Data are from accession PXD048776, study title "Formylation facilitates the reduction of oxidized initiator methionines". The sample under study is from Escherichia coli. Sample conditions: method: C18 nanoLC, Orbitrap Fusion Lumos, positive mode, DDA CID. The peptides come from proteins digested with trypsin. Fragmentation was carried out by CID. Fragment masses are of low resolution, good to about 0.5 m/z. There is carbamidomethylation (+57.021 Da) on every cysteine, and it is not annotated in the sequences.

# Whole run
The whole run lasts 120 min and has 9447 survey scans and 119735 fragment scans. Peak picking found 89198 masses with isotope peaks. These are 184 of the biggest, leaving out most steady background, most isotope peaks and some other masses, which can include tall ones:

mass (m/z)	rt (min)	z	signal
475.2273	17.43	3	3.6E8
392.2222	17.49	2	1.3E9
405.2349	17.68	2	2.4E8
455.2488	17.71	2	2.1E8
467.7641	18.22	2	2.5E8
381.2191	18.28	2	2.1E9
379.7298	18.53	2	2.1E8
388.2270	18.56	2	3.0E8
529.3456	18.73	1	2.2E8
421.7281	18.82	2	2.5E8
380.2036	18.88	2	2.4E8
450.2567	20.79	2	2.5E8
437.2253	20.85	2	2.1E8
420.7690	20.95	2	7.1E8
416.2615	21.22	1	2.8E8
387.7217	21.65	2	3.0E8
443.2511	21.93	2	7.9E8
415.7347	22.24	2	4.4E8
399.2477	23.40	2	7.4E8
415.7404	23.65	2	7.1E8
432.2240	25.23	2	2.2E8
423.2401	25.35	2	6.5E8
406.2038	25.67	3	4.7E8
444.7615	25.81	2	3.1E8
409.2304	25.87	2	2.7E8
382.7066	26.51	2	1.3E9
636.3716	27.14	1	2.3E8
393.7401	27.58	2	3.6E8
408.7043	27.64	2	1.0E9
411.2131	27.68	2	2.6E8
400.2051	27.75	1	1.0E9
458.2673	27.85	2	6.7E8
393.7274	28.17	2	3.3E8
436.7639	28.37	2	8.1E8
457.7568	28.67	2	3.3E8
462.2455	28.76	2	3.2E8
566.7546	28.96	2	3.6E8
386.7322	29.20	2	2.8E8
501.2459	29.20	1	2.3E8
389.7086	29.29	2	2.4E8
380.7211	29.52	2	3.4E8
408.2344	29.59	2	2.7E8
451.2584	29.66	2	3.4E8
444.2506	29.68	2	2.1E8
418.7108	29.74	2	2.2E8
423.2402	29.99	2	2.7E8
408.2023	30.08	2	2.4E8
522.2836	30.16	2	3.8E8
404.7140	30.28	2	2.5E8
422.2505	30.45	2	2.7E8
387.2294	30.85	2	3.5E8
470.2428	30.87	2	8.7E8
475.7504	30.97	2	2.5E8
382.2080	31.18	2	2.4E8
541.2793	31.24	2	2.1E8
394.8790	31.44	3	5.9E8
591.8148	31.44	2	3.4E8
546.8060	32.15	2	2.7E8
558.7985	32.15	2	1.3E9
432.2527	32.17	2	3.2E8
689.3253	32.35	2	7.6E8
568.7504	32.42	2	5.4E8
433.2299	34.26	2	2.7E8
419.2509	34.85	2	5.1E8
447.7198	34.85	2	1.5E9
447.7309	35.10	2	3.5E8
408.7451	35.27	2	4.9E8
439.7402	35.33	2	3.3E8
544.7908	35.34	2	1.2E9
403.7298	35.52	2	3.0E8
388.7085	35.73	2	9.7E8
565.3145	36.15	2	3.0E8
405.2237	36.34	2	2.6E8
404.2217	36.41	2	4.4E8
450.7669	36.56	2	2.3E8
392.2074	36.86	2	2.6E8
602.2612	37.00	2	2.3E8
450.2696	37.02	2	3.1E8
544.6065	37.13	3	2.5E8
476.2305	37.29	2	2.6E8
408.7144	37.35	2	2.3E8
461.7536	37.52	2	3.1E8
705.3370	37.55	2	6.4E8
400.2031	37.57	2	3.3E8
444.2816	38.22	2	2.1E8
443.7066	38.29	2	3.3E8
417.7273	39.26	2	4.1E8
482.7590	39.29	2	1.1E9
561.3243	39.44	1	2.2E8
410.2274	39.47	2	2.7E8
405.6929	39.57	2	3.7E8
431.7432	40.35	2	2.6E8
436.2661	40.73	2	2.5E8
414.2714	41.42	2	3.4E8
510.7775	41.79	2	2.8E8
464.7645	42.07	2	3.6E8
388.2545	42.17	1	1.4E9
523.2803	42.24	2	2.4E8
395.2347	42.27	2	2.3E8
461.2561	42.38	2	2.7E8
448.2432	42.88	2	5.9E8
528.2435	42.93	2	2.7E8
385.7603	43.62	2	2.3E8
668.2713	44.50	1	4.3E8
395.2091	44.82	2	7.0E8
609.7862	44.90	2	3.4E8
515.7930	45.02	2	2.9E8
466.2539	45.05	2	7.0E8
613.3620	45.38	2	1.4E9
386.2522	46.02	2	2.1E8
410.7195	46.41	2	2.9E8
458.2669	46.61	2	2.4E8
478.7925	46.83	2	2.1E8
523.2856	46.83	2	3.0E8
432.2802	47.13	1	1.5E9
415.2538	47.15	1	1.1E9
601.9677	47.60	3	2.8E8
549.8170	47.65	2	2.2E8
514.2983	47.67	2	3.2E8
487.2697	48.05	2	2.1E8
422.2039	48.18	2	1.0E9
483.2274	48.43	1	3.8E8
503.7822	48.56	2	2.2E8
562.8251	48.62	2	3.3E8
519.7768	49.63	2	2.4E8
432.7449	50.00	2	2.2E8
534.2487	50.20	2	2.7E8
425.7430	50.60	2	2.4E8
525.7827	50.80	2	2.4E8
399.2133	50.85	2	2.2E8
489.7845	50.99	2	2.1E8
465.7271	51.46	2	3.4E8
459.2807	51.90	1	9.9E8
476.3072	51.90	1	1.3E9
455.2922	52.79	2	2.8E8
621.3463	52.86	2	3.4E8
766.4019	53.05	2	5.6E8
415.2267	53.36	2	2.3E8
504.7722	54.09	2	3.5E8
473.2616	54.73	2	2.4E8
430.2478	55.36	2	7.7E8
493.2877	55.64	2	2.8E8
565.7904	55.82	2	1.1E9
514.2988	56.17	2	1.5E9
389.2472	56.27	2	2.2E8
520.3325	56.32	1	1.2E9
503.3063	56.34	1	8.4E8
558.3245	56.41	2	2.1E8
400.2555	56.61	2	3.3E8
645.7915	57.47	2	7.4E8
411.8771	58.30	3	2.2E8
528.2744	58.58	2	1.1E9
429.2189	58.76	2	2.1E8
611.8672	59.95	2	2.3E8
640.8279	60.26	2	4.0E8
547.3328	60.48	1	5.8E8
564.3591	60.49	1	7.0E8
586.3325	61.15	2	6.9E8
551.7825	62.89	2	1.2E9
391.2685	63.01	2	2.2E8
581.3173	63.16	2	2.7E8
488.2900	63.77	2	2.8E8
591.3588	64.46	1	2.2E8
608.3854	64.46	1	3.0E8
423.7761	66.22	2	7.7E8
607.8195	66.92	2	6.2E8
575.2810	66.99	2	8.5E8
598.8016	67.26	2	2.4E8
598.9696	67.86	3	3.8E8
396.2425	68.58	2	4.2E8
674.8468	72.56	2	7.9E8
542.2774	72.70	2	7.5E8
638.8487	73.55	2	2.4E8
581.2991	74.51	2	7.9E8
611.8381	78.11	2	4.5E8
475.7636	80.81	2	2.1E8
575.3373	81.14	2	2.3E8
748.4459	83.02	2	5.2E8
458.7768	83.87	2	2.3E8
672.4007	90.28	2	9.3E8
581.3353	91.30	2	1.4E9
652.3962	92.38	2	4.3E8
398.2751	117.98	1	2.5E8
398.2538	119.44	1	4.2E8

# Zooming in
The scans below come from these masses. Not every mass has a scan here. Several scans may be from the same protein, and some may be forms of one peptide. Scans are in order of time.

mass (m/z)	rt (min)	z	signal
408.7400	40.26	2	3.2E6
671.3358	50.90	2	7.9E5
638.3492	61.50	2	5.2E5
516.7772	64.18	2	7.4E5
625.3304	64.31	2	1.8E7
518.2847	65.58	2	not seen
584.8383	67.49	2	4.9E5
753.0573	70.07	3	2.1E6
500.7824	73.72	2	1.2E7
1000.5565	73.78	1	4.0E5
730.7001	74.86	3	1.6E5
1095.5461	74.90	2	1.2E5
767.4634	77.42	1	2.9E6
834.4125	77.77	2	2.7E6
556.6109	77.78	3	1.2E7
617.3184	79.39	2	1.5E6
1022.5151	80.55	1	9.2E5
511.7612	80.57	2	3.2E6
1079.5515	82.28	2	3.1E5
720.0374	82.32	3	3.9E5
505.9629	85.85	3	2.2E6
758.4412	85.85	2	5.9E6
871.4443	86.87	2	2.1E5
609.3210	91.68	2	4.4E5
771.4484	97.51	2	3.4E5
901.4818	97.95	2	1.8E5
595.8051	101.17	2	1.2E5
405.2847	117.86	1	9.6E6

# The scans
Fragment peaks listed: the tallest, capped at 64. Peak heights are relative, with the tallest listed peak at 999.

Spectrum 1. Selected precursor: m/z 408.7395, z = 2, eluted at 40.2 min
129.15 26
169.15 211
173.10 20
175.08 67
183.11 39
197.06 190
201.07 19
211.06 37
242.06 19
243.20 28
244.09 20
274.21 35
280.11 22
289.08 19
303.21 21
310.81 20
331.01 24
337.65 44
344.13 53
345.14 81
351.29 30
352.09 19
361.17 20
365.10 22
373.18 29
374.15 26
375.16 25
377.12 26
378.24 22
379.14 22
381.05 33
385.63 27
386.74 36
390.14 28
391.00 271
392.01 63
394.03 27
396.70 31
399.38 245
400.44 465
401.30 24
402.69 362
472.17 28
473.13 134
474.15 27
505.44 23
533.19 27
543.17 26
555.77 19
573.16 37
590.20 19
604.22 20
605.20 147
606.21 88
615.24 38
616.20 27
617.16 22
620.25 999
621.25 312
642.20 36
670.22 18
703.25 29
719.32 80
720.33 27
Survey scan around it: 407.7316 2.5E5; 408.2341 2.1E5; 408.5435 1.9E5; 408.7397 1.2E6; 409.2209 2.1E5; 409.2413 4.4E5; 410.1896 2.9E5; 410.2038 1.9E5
Shortlist:
#1 PVFQAVR, 0.99
Interpreted peaks:
ion	m/z
a2	169.15
y1	175.08
b2	197.06
y2	274.21
b3	344.13
y3	345.14
b4	472.17
y4	473.13
y4 isotope	474.15
b5	543.17
y5	620.25
y5 isotope	621.25
b6	642.20
y6	719.32
y6 isotope	720.33

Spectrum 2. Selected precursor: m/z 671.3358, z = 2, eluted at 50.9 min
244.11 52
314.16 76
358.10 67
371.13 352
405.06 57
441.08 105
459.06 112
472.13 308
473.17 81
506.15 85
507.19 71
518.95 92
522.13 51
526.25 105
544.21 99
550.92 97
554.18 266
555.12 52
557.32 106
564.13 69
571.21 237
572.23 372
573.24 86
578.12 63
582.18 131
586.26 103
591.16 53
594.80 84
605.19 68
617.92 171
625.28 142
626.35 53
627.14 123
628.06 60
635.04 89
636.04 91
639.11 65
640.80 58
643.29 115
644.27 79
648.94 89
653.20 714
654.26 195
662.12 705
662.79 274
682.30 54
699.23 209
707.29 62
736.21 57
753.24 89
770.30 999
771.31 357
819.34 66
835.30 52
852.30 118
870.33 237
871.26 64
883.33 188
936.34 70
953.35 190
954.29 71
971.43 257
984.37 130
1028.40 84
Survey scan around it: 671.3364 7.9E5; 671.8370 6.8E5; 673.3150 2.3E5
Shortlist:
#1 IDETIAQVTGSAH, 0.99
Interpreted peaks:
ion	m/z
y3	314.16
b3	358.10
y4	371.13
b4-H2O	441.08
b4	459.06
y5	472.13
y5 isotope	473.17
a5	544.21
b5-H2O	554.18
b5-H2O isotope	555.12
y11++	557.32
y6	571.21
b5	572.23
b5 isotope	573.24
b6-H2O	625.28
b6-H2O isotope	626.35
b6	643.29
precursor-H2O++	662.12
y7-NH3	682.30
y7	699.23
y8-NH3 or b7-H2O	753.24
y8	770.30
b8-H2O	852.30
b8	870.33
b8 isotope	871.26
y9	883.33
b9-H2O	953.35
b9-H2O isotope	954.29
b9	971.43
y10	984.37
b10	1028.40

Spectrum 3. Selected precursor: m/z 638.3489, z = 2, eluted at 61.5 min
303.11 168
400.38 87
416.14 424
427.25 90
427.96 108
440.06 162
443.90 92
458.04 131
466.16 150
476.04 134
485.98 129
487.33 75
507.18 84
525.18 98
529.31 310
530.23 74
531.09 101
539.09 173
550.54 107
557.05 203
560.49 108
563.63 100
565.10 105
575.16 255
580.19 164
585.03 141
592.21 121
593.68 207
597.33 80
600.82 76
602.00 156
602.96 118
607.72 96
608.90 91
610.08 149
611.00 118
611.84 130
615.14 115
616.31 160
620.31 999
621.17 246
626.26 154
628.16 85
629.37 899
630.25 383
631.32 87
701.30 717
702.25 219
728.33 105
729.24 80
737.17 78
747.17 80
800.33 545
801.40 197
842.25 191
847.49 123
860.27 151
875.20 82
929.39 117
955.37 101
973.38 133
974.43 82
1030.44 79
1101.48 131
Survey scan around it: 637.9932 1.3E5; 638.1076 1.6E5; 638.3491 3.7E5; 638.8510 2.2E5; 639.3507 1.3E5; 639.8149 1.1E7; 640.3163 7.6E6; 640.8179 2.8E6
Shortlist:
#1 TGSTEVATLLQR, 0.99
Interpreted peaks:
ion	m/z
y2	303.11
y3	416.14
b5-H2O	458.04
b5	476.04
y4	529.31
y4 isotope	530.23
b6-H2O	557.05
b6	575.16
b7-H2O	628.16
precursor-H2O++	629.37
y6	701.30
y6 isotope	702.25
b8	747.17
y7	800.33
y7 isotope	801.40
b9-H2O	842.25
b9	860.27
y8	929.39
b10-H2O	955.37
b10	973.38
b10 isotope	974.43
y9	1030.44
b11	1101.48

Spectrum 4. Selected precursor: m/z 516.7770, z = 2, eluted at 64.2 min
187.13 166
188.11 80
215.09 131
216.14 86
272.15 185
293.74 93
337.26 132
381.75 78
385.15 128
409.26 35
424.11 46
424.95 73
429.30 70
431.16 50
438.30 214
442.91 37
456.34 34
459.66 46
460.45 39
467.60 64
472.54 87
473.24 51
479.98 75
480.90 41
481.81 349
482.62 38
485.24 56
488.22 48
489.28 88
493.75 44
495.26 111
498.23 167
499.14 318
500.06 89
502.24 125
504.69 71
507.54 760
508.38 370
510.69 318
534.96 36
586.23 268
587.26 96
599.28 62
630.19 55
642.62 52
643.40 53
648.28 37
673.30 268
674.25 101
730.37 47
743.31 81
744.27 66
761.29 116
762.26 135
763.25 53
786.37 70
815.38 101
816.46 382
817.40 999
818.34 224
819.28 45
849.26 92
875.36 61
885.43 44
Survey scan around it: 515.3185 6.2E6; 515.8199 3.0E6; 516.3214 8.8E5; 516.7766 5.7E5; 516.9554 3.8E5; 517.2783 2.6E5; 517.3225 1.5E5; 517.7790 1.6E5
Shortlist:
#1 NTW(+31.99)TLLPR, 0.90
Interpreted peaks:
ion	m/z
y2	272.15
y3	385.15
y6++	409.26
y7++	459.66
y4	498.23
precursor-H2O++	507.54
y5	599.28
b5-H2O	630.19
b5	648.28
b6-H2O	743.31
b6	761.29
y6	817.40
y6 isotope	818.34

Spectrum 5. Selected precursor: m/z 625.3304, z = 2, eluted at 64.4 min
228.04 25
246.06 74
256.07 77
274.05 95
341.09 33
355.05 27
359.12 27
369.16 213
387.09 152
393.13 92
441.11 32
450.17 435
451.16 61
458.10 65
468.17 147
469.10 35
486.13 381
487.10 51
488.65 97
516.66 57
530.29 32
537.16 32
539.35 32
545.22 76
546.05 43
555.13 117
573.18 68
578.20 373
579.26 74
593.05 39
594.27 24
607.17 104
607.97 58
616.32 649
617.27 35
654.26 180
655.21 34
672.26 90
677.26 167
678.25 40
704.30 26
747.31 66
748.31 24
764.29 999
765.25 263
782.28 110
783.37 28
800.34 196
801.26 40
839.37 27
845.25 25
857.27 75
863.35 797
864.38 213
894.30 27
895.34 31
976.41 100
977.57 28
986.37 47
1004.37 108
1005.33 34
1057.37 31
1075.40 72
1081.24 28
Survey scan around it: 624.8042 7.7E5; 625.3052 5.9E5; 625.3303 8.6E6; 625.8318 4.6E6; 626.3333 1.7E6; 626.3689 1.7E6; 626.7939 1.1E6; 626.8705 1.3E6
Shortlist:
#1 DGTIVSVQGFAR, 0.99
Interpreted peaks:
ion	m/z
y2-H2O	228.04
b3-H2O	256.07
b3	274.05
a4	359.12
b4-H2O	369.16
b4	387.09
y3	393.13
y4	450.17
y4 isotope	451.16
a5	458.10
b5-H2O	468.17
b5	486.13
b5 isotope	487.10
y9++	488.65
y10++	539.35
a6	545.22
b6-H2O	555.13
b6	573.18
y5	578.20
y5 isotope	579.26
precursor-H2O++	616.32
b7-H2O	654.26
b7-H2O isotope	655.21
b7	672.26
y6	677.26
y6 isotope	678.25
y7-NH3	747.31
y7-NH3 isotope	748.31
y7	764.29
y7 isotope	765.25
b8-H2O	782.28
b8	800.34
b8 isotope	801.26
b9-H2O	839.37
b9	857.27
y8	863.35
y8 isotope	864.38
y9	976.41
y9 isotope	977.57
b10-H2O	986.37
b10	1004.37
b10 isotope	1005.33
b11-H2O	1057.37
b11	1075.40

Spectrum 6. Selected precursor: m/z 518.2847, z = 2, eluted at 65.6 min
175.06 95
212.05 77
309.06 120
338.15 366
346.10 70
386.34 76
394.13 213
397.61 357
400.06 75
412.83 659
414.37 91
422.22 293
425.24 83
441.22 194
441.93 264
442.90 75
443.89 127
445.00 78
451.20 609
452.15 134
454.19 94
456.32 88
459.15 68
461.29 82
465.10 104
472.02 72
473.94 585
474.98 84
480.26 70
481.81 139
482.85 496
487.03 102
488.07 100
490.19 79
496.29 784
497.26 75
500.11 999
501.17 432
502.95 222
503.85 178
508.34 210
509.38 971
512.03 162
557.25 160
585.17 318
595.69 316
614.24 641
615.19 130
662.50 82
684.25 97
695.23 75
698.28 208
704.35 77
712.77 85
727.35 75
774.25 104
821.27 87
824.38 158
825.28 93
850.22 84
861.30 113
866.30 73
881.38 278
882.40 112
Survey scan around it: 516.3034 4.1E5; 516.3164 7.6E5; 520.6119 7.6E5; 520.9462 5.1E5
Shortlist:
#1 (+26.02)-AGGPLYLYR, 0.85
Interpreted peaks:
ion	m/z
y1	175.06
b3	212.05
b4	309.06
y2	338.15
a5	394.13
y6++	412.83
b5	422.22
y7++	441.22
y3	451.20
y3 isotope	452.15
precursor-H2O++	509.38
a6	557.25
b6	585.17
y4	614.24
y4 isotope	615.19
b7	698.28
y5	727.35
y6	824.38
y6 isotope	825.28
b8	861.30
y7	881.38
y7 isotope	882.40

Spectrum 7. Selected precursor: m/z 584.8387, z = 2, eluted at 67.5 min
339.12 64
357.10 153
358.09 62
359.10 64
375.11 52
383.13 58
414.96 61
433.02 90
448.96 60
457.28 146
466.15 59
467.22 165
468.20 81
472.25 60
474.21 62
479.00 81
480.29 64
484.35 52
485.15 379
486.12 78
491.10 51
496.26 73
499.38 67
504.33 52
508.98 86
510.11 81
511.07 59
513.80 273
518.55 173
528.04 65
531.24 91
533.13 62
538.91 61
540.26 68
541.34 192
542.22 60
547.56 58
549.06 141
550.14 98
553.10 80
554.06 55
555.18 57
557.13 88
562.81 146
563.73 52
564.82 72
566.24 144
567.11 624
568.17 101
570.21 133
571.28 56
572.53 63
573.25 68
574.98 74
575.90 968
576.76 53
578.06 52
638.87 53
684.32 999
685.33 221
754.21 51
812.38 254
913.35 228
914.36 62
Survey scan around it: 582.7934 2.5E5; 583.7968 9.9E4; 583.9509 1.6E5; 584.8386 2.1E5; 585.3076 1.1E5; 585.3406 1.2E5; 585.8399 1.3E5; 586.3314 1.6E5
Shortlist:
#1 AALTQPLN(+0.98)ALR, 0.98
Interpreted peaks:
ion	m/z
b4-H2O	339.12
b4	357.10
y3	359.10
b5-H2O	467.22
y4	474.21
b5	485.15
b5 isotope	486.12
y9++	513.80
y5-NH3	570.21
y5-NH3 isotope	571.28
precursor-H2O++	575.90
y6	684.32
y6 isotope	685.33
y7	812.38
y8	913.35
y8 isotope	914.36

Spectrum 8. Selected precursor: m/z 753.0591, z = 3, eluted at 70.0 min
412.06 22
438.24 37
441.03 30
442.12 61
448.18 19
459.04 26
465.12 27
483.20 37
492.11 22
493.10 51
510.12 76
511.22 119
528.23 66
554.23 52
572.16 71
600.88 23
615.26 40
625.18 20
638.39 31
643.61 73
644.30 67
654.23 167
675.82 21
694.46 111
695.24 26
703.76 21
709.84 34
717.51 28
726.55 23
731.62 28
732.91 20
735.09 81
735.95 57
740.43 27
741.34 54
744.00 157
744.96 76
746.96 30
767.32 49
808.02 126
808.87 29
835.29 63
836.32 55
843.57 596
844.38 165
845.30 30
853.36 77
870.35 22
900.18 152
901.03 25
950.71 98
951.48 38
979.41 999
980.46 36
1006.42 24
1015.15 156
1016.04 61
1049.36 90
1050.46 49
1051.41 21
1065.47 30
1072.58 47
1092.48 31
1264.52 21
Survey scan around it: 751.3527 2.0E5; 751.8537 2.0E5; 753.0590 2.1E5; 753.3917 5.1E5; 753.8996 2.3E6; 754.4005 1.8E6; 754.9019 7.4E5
Compared with scan 2, this peptide measures about 915.50 Da heavier. The peaks in common include that scan's b4, b5 and b8. Shifted by that mass, divided by the ion's charge: scan 2's y11++ to 1015.15 (y19++ here).
Shortlist:
#1 IDETIAQVTGSAHVGNLYVNR, 0.99
Interpreted peaks:
ion	m/z
b4	459.04
b5-H2O	554.23
b5	572.16
b6-H2O	625.18
y13++	694.46
y14-H2O++ or y14-NH3++	735.09
b15++	740.43
y14++	744.00
y15++	808.02
y7	835.29
y16++	843.57
b8-NH3	853.36
b8	870.35
y17++	900.18
y18++	950.71
y19++	1015.15
y20++	1072.58

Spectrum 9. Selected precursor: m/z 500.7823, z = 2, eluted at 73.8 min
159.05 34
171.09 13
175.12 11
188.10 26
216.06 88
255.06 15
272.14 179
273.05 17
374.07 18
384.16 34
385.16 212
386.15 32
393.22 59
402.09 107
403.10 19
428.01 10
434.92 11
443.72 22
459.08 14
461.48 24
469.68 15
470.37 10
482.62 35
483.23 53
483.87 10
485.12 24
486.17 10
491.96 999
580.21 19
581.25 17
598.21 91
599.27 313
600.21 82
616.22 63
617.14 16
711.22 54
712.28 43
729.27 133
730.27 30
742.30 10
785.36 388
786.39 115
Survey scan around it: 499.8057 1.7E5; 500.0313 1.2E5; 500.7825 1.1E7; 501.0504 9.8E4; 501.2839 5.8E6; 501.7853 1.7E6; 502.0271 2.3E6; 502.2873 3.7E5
Against scan 4, this peptide measures about 31.99 Da lighter. Shared peaks include scan 4's y2, y3 and y5. Shifted by that mass, divided by the ion's charge: scan 4's b5 to 616.22, b6 to 729.27, y6 to 785.36, y6++ to 393.22, y7++ to 443.72.
Shortlist:
#1 NTWTLLPR, 0.99
Interpreted peaks:
ion	m/z
Imm-W	159.05
a2	188.10
b2	216.06
y2	272.14
y3	385.16
y3 isotope	386.15
y6++	393.22
b3	402.09
b3 isotope	403.10
y7++	443.72
b4-H2O	485.12
precursor-H2O++	491.96
b5-H2O	598.21
y5	599.27
y5 isotope	600.21
b5	616.22
b5 isotope	617.14
b6-H2O	711.22
b6	729.27
b6 isotope	730.27
y6	785.36
y6 isotope	786.39

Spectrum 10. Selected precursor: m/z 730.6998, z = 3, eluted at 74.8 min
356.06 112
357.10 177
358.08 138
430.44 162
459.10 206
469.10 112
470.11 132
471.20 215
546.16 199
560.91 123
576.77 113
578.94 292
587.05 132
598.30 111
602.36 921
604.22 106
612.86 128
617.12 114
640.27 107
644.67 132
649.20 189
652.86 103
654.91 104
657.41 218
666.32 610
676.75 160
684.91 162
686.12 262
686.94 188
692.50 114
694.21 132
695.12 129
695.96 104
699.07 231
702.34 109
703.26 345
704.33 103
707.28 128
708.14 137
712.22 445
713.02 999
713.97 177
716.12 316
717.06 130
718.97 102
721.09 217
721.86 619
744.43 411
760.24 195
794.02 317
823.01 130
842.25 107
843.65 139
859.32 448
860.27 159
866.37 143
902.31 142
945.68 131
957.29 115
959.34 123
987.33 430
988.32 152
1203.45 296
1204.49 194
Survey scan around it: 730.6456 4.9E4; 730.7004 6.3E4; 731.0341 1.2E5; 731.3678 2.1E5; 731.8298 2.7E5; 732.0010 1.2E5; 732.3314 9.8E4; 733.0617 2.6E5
Shortlist:
#1 NM(+31.99)VGAVVGVQPFGGEGLSGTGPK, 0.85
Interpreted peaks:
ion	m/z
y5	459.10
y6	546.16
y13++	602.36
b6	604.22
b13++	644.67
y14++	666.32
b7	703.26
b7 isotope	704.33
y8 or y15++	716.12
y16++	744.43
b8	760.24
y17++	794.02
b17++	823.01
b9-NH3	842.25
y18++	843.65
b9	859.32
b9 isotope	860.27
b18++	866.37
y10	902.31
y11	959.34
b10	987.33
b10 isotope	988.32
y13	1203.45
y13 isotope	1204.49

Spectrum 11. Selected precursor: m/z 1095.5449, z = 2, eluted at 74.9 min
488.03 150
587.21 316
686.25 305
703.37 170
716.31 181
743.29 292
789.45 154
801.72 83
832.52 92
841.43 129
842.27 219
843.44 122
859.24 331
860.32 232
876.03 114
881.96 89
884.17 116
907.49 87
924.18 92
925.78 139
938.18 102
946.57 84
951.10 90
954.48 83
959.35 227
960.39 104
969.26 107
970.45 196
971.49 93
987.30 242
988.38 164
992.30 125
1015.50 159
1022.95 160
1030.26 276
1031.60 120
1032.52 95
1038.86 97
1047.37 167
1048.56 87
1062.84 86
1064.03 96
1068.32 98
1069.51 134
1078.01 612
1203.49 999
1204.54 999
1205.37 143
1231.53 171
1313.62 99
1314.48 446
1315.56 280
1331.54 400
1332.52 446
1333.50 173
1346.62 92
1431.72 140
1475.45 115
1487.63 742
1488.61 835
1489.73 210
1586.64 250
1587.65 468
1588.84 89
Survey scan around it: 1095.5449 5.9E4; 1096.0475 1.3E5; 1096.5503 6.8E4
Shortlist:
#1 NM(+31.99)VGAVVGVQPFGGEGLSGTGPK, 0.40
Interpreted peaks:
ion	m/z
b5-NH3	488.03
b6-NH3	587.21
b7-NH3	686.25
b7	703.37
y8	716.31
b8-NH3	743.29
b9-NH3	842.27
b9	859.24
b9 isotope	860.32
y20++	907.49
y11	959.35
y11 isotope	960.39
b10-NH3	970.45
b10-NH3 isotope	971.49
b10	987.30
b10 isotope	988.38
y13	1203.49
b12	1231.53
y14-NH3	1314.48
y14-NH3 isotope	1315.56
y14	1331.54
y16	1487.63
y16 isotope	1488.61
y17	1586.64

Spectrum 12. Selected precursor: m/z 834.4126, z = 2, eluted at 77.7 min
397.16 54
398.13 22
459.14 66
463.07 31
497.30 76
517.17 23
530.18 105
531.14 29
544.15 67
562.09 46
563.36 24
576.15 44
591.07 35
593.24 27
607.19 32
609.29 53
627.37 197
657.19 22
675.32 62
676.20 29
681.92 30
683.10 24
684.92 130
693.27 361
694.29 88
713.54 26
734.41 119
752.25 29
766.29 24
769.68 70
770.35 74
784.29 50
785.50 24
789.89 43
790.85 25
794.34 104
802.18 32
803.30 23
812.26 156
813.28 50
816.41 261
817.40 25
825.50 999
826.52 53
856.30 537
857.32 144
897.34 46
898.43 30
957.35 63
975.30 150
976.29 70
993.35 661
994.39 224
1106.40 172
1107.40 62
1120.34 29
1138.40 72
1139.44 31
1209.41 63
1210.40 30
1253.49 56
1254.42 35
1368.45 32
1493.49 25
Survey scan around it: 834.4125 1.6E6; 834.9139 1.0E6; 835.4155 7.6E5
Shortlist:
#1 EAVDFLHYYAGQVR, 0.99
Interpreted peaks:
ion	m/z
b4-H2O	397.16
y4	459.14
y8++	497.30
y5	530.18
y5 isotope	531.14
b5-H2O	544.15
b5	562.09
y10++	627.37
b6-H2O	657.19
y11++	684.92
y6	693.27
y6 isotope	694.29
y12++	734.41
a7	784.29
b7-H2O	794.34
b7	812.26
b7 isotope	813.28
precursor-H2O++	825.50
y7	856.30
y7 isotope	857.32
b8-H2O	957.35
b8	975.30
y8	993.35
y8 isotope	994.39
y9	1106.40
y9 isotope	1107.40
b9-H2O	1120.34
b9	1138.40
b9 isotope	1139.44
b10	1209.41
b10 isotope	1210.40
y10	1253.49
y10 isotope	1254.42
y11	1368.45
b13	1493.49

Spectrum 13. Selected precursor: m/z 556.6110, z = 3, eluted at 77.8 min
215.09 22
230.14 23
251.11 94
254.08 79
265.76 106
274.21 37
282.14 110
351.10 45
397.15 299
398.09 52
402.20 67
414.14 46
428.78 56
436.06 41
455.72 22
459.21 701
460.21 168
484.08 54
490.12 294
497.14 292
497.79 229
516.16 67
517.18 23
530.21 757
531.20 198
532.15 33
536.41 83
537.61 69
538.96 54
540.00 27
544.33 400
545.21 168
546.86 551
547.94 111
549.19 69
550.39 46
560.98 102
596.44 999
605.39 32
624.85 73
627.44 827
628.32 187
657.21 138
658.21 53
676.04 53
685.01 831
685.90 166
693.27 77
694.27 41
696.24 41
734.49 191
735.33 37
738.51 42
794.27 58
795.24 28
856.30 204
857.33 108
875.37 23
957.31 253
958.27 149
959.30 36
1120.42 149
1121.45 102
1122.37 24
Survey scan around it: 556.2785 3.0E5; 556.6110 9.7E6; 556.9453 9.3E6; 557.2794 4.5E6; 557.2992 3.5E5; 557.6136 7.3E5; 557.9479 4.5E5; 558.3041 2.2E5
Same neutral mass as scan 12, in a different charge state and at about the same time. Recurring here: that scan's y4, y5, y6, y7, y8++, y10++, y11++ and y12++.
Shortlist:
#1 EAVDFLHYYAGQVR, 0.99
Interpreted peaks:
ion	m/z
y4++	230.14
y5++	265.76
y2	274.21
b3-H2O	282.14
b4-H2O	397.15
b4-H2O isotope	398.09
y3	402.20
y7++	428.78
y4	459.21
y4 isotope	460.21
y12+++	490.12
y8++	497.14
y5	530.21
y5 isotope	531.20
b9-H2O++	560.98
b10-H2O++	596.44
b10++	605.39
y10++	627.44
b6-H2O	657.21
b6-H2O isotope	658.21
y11++	685.01
y6	693.27
y6 isotope	694.27
y12++	734.49
b7-H2O	794.27
b7-H2O isotope	795.24
y7	856.30
y7 isotope	857.33
b8-H2O	957.31
b8-H2O isotope	958.27
b9-H2O	1120.42
b9-H2O isotope	1121.45

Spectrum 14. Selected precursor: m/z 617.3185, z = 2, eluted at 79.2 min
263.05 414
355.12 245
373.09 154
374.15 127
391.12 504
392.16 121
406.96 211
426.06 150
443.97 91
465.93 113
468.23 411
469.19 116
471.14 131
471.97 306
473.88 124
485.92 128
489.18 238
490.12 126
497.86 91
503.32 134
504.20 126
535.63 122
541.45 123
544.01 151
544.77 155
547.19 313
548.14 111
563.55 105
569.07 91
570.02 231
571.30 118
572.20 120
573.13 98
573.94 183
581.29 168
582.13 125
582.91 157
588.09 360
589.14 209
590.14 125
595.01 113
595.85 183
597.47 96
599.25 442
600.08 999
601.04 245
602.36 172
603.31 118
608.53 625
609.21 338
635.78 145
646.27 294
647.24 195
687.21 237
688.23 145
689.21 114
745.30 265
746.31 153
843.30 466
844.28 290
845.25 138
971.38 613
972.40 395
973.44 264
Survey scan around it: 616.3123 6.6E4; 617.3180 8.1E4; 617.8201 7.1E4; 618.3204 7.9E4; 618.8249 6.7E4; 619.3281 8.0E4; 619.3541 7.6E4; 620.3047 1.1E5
Shortlist:
#1 NM(+15.99)VGAVVGVQPF, 0.99
Interpreted peaks:
ion	m/z
y2	263.05
y3-H2O	373.09
y3	391.12
y3 isotope	392.16
b5-H2O	471.14
b5	489.18
y4	490.12
y5	547.19
y5 isotope	548.14
b6	588.09
precursor-H2O++	608.53
precursor-NH3++	609.21
y6	646.27
b7	687.21
y7	745.30
y7 isotope	746.31
b9	843.30
b9 isotope	844.28
b10	971.38
y10	972.40
y10 isotope	973.44

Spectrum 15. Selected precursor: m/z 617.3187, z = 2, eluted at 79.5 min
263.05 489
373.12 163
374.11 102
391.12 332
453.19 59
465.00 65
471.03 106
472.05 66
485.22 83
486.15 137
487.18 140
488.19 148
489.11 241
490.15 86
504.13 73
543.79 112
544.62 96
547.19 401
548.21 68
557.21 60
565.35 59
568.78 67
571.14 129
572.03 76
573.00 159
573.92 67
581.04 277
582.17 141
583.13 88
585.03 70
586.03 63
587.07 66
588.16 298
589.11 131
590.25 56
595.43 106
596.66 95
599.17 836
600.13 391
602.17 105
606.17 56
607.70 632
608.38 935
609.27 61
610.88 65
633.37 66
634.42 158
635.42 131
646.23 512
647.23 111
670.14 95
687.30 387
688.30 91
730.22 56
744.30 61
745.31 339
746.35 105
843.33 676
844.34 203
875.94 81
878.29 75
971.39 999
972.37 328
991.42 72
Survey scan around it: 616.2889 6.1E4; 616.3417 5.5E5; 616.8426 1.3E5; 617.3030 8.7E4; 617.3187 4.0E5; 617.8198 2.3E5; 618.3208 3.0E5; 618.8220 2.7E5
Same precursor as scan 14 and at about the same time. Recurring here: scan 14's b9, b10, y2, y3, y4, y5, y6 and y7.
Shortlist:
#1 NM(+15.99)VGAVVGVQPF, 0.99
Interpreted peaks:
ion	m/z
y2	263.05
y3-H2O	373.12
y3	391.12
b5-H2O	471.03
b5	489.11
y4	490.15
y5	547.19
y5 isotope	548.21
b6-NH3	571.14
b6	588.16
b6 isotope	589.11
precursor-H2O++	608.38
y6	646.23
y6 isotope	647.23
b7-NH3	670.14
b7	687.30
b7 isotope	688.30
b8	744.30
y7	745.31
y7 isotope	746.35
b9	843.33
b9 isotope	844.34
b10	971.39

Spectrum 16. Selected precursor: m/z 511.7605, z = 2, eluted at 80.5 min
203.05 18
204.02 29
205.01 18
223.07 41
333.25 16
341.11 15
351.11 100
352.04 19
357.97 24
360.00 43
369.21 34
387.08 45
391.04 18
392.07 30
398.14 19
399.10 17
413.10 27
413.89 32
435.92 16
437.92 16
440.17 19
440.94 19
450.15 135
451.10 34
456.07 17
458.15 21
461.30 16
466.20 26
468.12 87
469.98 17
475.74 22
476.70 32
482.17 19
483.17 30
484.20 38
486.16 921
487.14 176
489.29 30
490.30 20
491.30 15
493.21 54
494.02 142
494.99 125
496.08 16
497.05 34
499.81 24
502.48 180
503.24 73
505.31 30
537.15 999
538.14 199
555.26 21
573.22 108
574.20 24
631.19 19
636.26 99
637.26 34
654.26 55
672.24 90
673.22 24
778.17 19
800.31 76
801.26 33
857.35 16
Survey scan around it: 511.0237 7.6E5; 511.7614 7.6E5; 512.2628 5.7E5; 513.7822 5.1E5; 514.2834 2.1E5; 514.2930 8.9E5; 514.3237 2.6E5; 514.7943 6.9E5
Against scan 5, the neutral mass is about 227.14 Da lighter. Recurring here: that scan's b4, b5, b6, b7 and b8. Moved by the same mass: scan 5's y4 to 223.07 (y2 here), y5 to 351.11 (y3 here), y6 to 450.15 (y4 here), y7 to 537.15 (y5 here), y8 to 636.26 (y6 here).
Shortlist:
#1 DGTIVSVQGF, 0.99
Interpreted peaks:
ion	m/z
y2	223.07
y3	351.11
y3 isotope	352.04
b4-H2O	369.21
b4	387.08
y4	450.15
y4 isotope	451.10
a5	458.15
b5-H2O	468.12
b5	486.16
b5 isotope	487.14
precursor-H2O++	502.48
y5	537.15
y5 isotope	538.14
b6-H2O	555.26
b6	573.22
b6 isotope	574.20
y6	636.26
y6 isotope	637.26
b7-H2O	654.26
b7	672.24
b7 isotope	673.22
b8	800.31
b8 isotope	801.26

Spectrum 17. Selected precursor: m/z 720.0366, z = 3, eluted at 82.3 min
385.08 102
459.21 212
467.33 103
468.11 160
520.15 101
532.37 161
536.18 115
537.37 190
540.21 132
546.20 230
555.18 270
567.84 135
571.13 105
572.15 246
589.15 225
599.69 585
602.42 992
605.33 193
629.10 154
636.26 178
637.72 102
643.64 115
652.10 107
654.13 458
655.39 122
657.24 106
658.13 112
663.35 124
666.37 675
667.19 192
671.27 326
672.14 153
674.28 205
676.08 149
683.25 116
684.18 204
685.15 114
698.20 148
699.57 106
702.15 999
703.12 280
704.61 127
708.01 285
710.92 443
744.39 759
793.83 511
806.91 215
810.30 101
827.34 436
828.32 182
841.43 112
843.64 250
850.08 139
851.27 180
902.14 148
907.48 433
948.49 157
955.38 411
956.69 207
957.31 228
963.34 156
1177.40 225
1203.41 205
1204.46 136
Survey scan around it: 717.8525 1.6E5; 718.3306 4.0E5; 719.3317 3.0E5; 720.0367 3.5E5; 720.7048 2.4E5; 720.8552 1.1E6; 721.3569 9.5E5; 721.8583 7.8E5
Relative to scan 10, this peptide measures about 31.99 Da lighter. Shared peaks include that scan's y5, y6, y13, y13++, y14++, y16++, y17++ and y18++. Moved by the same mass, divided by the ion's charge: that scan's b6 to 572.15, b7 to 671.27, b9 to 827.34, b10 to 955.38, b17++ to 806.91.
Shortlist:
#1 NMVGAVVGVQPFGGEGLSGTGPK, 0.90
Interpreted peaks:
ion	m/z
b4-NH3 or y4-NH3	385.08
y5	459.21
y6	546.20
b6-NH3	555.18
b6	572.15
y13++	602.42
b14++ or y14-H2O++	657.24
y14++	666.37
b7	671.27
b7 isotope	672.14
y16++	744.39
y17++	793.83
b17++	806.91
b9-NH3	810.30
b9	827.34
y18++	843.64
y20++	907.48
b10	955.38
y13	1203.41
y13 isotope	1204.46

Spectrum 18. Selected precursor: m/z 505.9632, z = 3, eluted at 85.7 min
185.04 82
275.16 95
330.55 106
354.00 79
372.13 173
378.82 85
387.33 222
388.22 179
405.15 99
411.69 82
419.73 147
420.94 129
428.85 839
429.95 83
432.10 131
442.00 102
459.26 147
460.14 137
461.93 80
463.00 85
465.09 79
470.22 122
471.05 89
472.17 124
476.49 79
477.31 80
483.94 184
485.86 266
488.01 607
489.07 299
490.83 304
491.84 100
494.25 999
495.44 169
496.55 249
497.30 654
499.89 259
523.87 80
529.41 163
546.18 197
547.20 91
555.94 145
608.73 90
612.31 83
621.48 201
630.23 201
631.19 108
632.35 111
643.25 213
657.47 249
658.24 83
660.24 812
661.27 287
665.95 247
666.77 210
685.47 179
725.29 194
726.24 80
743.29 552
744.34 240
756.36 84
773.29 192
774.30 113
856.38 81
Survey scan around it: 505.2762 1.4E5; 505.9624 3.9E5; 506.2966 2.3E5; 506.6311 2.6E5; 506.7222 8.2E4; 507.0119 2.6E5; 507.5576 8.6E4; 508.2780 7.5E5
Shortlist:
#1 LASLSSALLNSALQK, 0.99
Interpreted peaks:
ion	m/z
b2	185.04
y2	275.16
b8++	372.13
y7++	387.33
b9++	428.85
y4	459.26
b5	472.17
b10-H2O++	476.49
b10++	485.86
b11++	529.41
y5	546.18
y5 isotope	547.20
b13++	621.48
b7	630.23
b7 isotope	631.19
y6-NH3	643.25
y6	660.24
y6 isotope	661.27
b14++	685.47
b8-H2O	725.29
b8-H2O isotope	726.24
b8	743.29
b8 isotope	744.34
y7	773.29
y7 isotope	774.30
b9	856.38

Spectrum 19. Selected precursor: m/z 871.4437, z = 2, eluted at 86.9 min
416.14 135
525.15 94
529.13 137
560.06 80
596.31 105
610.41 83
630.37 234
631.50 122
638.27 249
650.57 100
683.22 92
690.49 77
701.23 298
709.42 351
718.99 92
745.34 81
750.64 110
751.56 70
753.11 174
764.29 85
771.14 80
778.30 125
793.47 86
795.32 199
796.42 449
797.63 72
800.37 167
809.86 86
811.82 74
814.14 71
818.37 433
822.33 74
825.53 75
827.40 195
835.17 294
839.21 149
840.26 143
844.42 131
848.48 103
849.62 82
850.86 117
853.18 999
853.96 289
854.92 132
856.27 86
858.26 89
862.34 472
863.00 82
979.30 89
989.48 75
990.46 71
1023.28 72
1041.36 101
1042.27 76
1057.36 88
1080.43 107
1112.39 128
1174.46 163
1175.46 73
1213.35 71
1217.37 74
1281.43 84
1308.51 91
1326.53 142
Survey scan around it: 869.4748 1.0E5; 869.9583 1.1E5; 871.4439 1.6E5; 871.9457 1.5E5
Compared with scan 3, this peptide measures about 466.19 Da heavier. The peaks in common include scan 3's y3, y4, y6 and y7. Shifted by that mass: scan 3's b6 to 1041.36 (b10 here), b8 to 1213.35 (b12 here), b9 to 1326.53 (b13 here).
Shortlist:
#1 GVM(+31.99)FTGSTEVATLLQR, 0.85
Interpreted peaks:
ion	m/z
y3	416.14
y4	529.13
y5	630.37
y5 isotope	631.50
y12++	638.27
y6	701.23
y14++	793.47
b8-H2O	795.32
y7	800.37
precursor-H2O++	862.34
b10-H2O	1023.28
b10	1041.36
b10 isotope	1042.27
b11	1112.39
y11	1174.46
y11 isotope	1175.46
b12	1213.35
b13-H2O	1308.51
b13	1326.53

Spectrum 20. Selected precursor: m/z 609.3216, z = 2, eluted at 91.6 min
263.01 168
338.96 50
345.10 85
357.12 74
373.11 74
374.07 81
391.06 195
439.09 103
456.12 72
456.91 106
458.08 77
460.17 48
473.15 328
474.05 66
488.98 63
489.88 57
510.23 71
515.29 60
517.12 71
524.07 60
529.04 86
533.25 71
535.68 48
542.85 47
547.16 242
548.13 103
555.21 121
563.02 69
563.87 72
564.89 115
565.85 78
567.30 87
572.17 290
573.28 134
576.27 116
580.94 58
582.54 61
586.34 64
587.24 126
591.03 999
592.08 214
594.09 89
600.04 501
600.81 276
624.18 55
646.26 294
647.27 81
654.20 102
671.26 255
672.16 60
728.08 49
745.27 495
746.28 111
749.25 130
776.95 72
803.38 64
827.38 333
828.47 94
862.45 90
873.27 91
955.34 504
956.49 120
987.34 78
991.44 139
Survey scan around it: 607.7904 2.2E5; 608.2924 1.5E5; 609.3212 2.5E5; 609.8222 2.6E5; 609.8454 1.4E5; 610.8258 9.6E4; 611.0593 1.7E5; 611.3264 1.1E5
Relative to scan 14, this peptide measures about 15.99 Da lighter. The peaks in common include scan 14's y2, y3, y5, y6 and y7. Moved by the same mass: that scan's b5 to 473.15, b6 to 572.17, b7 to 671.26, b9 to 827.38, b10 to 955.34.
Shortlist:
#1 NMVGAVVGVQPF, 0.99
Interpreted peaks:
ion	m/z
y2	263.01
b3	345.10
y3-H2O	373.11
a4 or y3-NH3	374.07
y3	391.06
b5-NH3	456.12
b5	473.15
b5 isotope	474.05
y5	547.16
y5 isotope	548.13
b6-NH3	555.21
b6	572.17
b6 isotope	573.28
precursor-H2O++	600.04
y6	646.26
y6 isotope	647.27
b7-NH3	654.20
b7	671.26
b7 isotope	672.16
y7	745.27
y7 isotope	746.28
b9	827.38
b9 isotope	828.47
y9	873.27
b10	955.34
b10 isotope	956.49

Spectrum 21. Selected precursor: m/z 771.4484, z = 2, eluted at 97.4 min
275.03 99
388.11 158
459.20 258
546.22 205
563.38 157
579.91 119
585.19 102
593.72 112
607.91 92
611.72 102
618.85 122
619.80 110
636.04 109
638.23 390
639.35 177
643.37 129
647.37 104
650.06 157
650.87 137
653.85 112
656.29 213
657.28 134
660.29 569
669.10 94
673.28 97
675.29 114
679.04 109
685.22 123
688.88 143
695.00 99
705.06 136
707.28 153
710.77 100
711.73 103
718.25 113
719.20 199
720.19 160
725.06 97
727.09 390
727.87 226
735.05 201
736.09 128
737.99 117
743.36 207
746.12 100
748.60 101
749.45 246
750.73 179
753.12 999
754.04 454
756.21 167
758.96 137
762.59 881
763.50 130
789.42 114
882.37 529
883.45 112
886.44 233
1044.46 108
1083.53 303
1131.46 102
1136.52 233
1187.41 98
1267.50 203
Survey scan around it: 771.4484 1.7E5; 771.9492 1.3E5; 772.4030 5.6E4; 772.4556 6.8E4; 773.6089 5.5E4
Shortlist: no reliable match

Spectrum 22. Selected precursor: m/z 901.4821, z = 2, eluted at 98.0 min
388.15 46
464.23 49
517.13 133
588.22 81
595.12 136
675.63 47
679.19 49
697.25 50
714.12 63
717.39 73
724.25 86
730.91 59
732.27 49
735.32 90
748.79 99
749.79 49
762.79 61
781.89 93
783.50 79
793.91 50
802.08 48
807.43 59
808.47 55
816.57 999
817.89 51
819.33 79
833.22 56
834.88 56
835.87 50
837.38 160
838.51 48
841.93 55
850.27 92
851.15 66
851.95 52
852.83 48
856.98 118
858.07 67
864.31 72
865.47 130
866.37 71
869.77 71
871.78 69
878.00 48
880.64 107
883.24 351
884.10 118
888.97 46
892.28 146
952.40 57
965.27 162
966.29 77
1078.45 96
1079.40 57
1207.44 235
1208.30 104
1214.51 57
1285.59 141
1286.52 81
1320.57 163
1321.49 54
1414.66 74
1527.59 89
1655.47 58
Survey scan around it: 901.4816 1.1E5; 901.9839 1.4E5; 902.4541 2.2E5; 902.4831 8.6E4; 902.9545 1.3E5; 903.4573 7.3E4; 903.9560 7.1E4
Shortlist:
#1 VAPTLIELDDFAELQK, 0.99
Interpreted peaks:
ion	m/z
y3	388.15
b5-H2O	464.23
y4	517.13
y5	588.22
b6 or y10-H2O++	595.12
b7	724.25
y6	735.32
y14++	816.57
b8-H2O	819.33
y7-NH3	833.22
b8	837.38
b8 isotope	838.51
y7	850.27
precursor-H2O++	892.28
b9	952.40
y8	965.27
y8 isotope	966.29
y9	1078.45
y9 isotope	1079.40
y10	1207.44
y10 isotope	1208.30
b11	1214.51
b12	1285.59
b12 isotope	1286.52
y11	1320.57
y11 isotope	1321.49
b13	1414.66
b14	1527.59

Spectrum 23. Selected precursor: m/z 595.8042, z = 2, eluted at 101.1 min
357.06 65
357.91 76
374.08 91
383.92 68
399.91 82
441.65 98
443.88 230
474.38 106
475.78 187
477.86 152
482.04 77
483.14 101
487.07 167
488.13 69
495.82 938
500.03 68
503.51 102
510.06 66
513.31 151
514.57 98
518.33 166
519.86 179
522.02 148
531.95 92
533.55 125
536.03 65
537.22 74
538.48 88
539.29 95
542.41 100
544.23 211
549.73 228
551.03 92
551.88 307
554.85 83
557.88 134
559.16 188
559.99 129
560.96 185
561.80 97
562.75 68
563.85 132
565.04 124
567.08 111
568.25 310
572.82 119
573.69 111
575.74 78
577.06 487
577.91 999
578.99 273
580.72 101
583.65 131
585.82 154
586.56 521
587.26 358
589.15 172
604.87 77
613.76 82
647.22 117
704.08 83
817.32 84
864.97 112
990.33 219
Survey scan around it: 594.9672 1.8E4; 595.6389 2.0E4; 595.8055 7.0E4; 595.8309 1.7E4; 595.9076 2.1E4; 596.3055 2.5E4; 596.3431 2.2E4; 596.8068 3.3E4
Shortlist:
#1 SIWM(+15.99)IGLHAF, 0.90
#2 SIW(+15.99)MIGLHAF, 0.10
Interpreted peaks (first sequence):
ion	m/z
y3-NH3	357.06
y3	374.08
y4	487.07
y4 isotope	488.13
y8++	495.82
y5	544.23
precursor-H2O++	586.56
b5	647.22
b6	704.08
b7	817.32
y8	990.33

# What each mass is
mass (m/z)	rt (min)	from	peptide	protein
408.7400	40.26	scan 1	PVFQAVR	putA
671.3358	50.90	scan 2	IDETIAQVTGSAH	putA
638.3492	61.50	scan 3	TGSTEVATLLQR	putA
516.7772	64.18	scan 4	NTW(+31.99)TLLPR	putA
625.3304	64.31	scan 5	DGTIVSVQGFAR	putA
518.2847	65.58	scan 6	(+26.02)-AGGPLYLYR	putA
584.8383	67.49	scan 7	AALTQPLN(+0.98)ALR	putA
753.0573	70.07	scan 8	IDETIAQVTGSAHVGNLYVNR	putA
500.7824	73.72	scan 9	NTWTLLPR	putA
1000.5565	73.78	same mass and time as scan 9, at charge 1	NTWTLLPR	putA
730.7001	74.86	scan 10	NM(+31.99)VGAVVGVQPFGGEGLSGTGPK	putA
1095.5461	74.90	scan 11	NM(+31.99)VGAVVGVQPFGGEGLSGTGPK (only a guess)	putA, if the peptide is right
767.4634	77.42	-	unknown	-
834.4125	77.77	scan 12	EAVDFLHYYAGQVR	putA
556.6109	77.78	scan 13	EAVDFLHYYAGQVR	putA
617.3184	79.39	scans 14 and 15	NM(+15.99)VGAVVGVQPF	putA
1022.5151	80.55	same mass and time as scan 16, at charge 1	DGTIVSVQGF	putA
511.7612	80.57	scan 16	DGTIVSVQGF	putA
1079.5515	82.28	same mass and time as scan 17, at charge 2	NMVGAVVGVQPFGGEGLSGTGPK	putA
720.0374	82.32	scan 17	NMVGAVVGVQPFGGEGLSGTGPK	putA
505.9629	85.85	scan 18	LASLSSALLNSALQK	putA
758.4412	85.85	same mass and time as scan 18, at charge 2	LASLSSALLNSALQK	putA
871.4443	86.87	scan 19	GVM(+31.99)FTGSTEVATLLQR	putA
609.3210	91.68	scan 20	NMVGAVVGVQPF	putA
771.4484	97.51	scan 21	unknown	-
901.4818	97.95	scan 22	VAPTLIELDDFAELQK	putA
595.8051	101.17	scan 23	SIWM(+15.99)IGLHAF (site uncertain)	nuoI
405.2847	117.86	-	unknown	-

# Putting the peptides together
- Scans 1, 2, 3, 4, 5, 6, 7, 8, 9, 10, 12, 13, 14, 15, 16, 17, 18, 19, 20 and 22: 15 peptides of Bifunctional protein PutA (putA, P09546). These scans cover residues 630-644, 745-758, 850-865, 981-987, 1002-1017, 1056-1108, 1137-1147, 1183-1190 and 1276-1287 of its 1320 residues. Scan 11 may belong here too.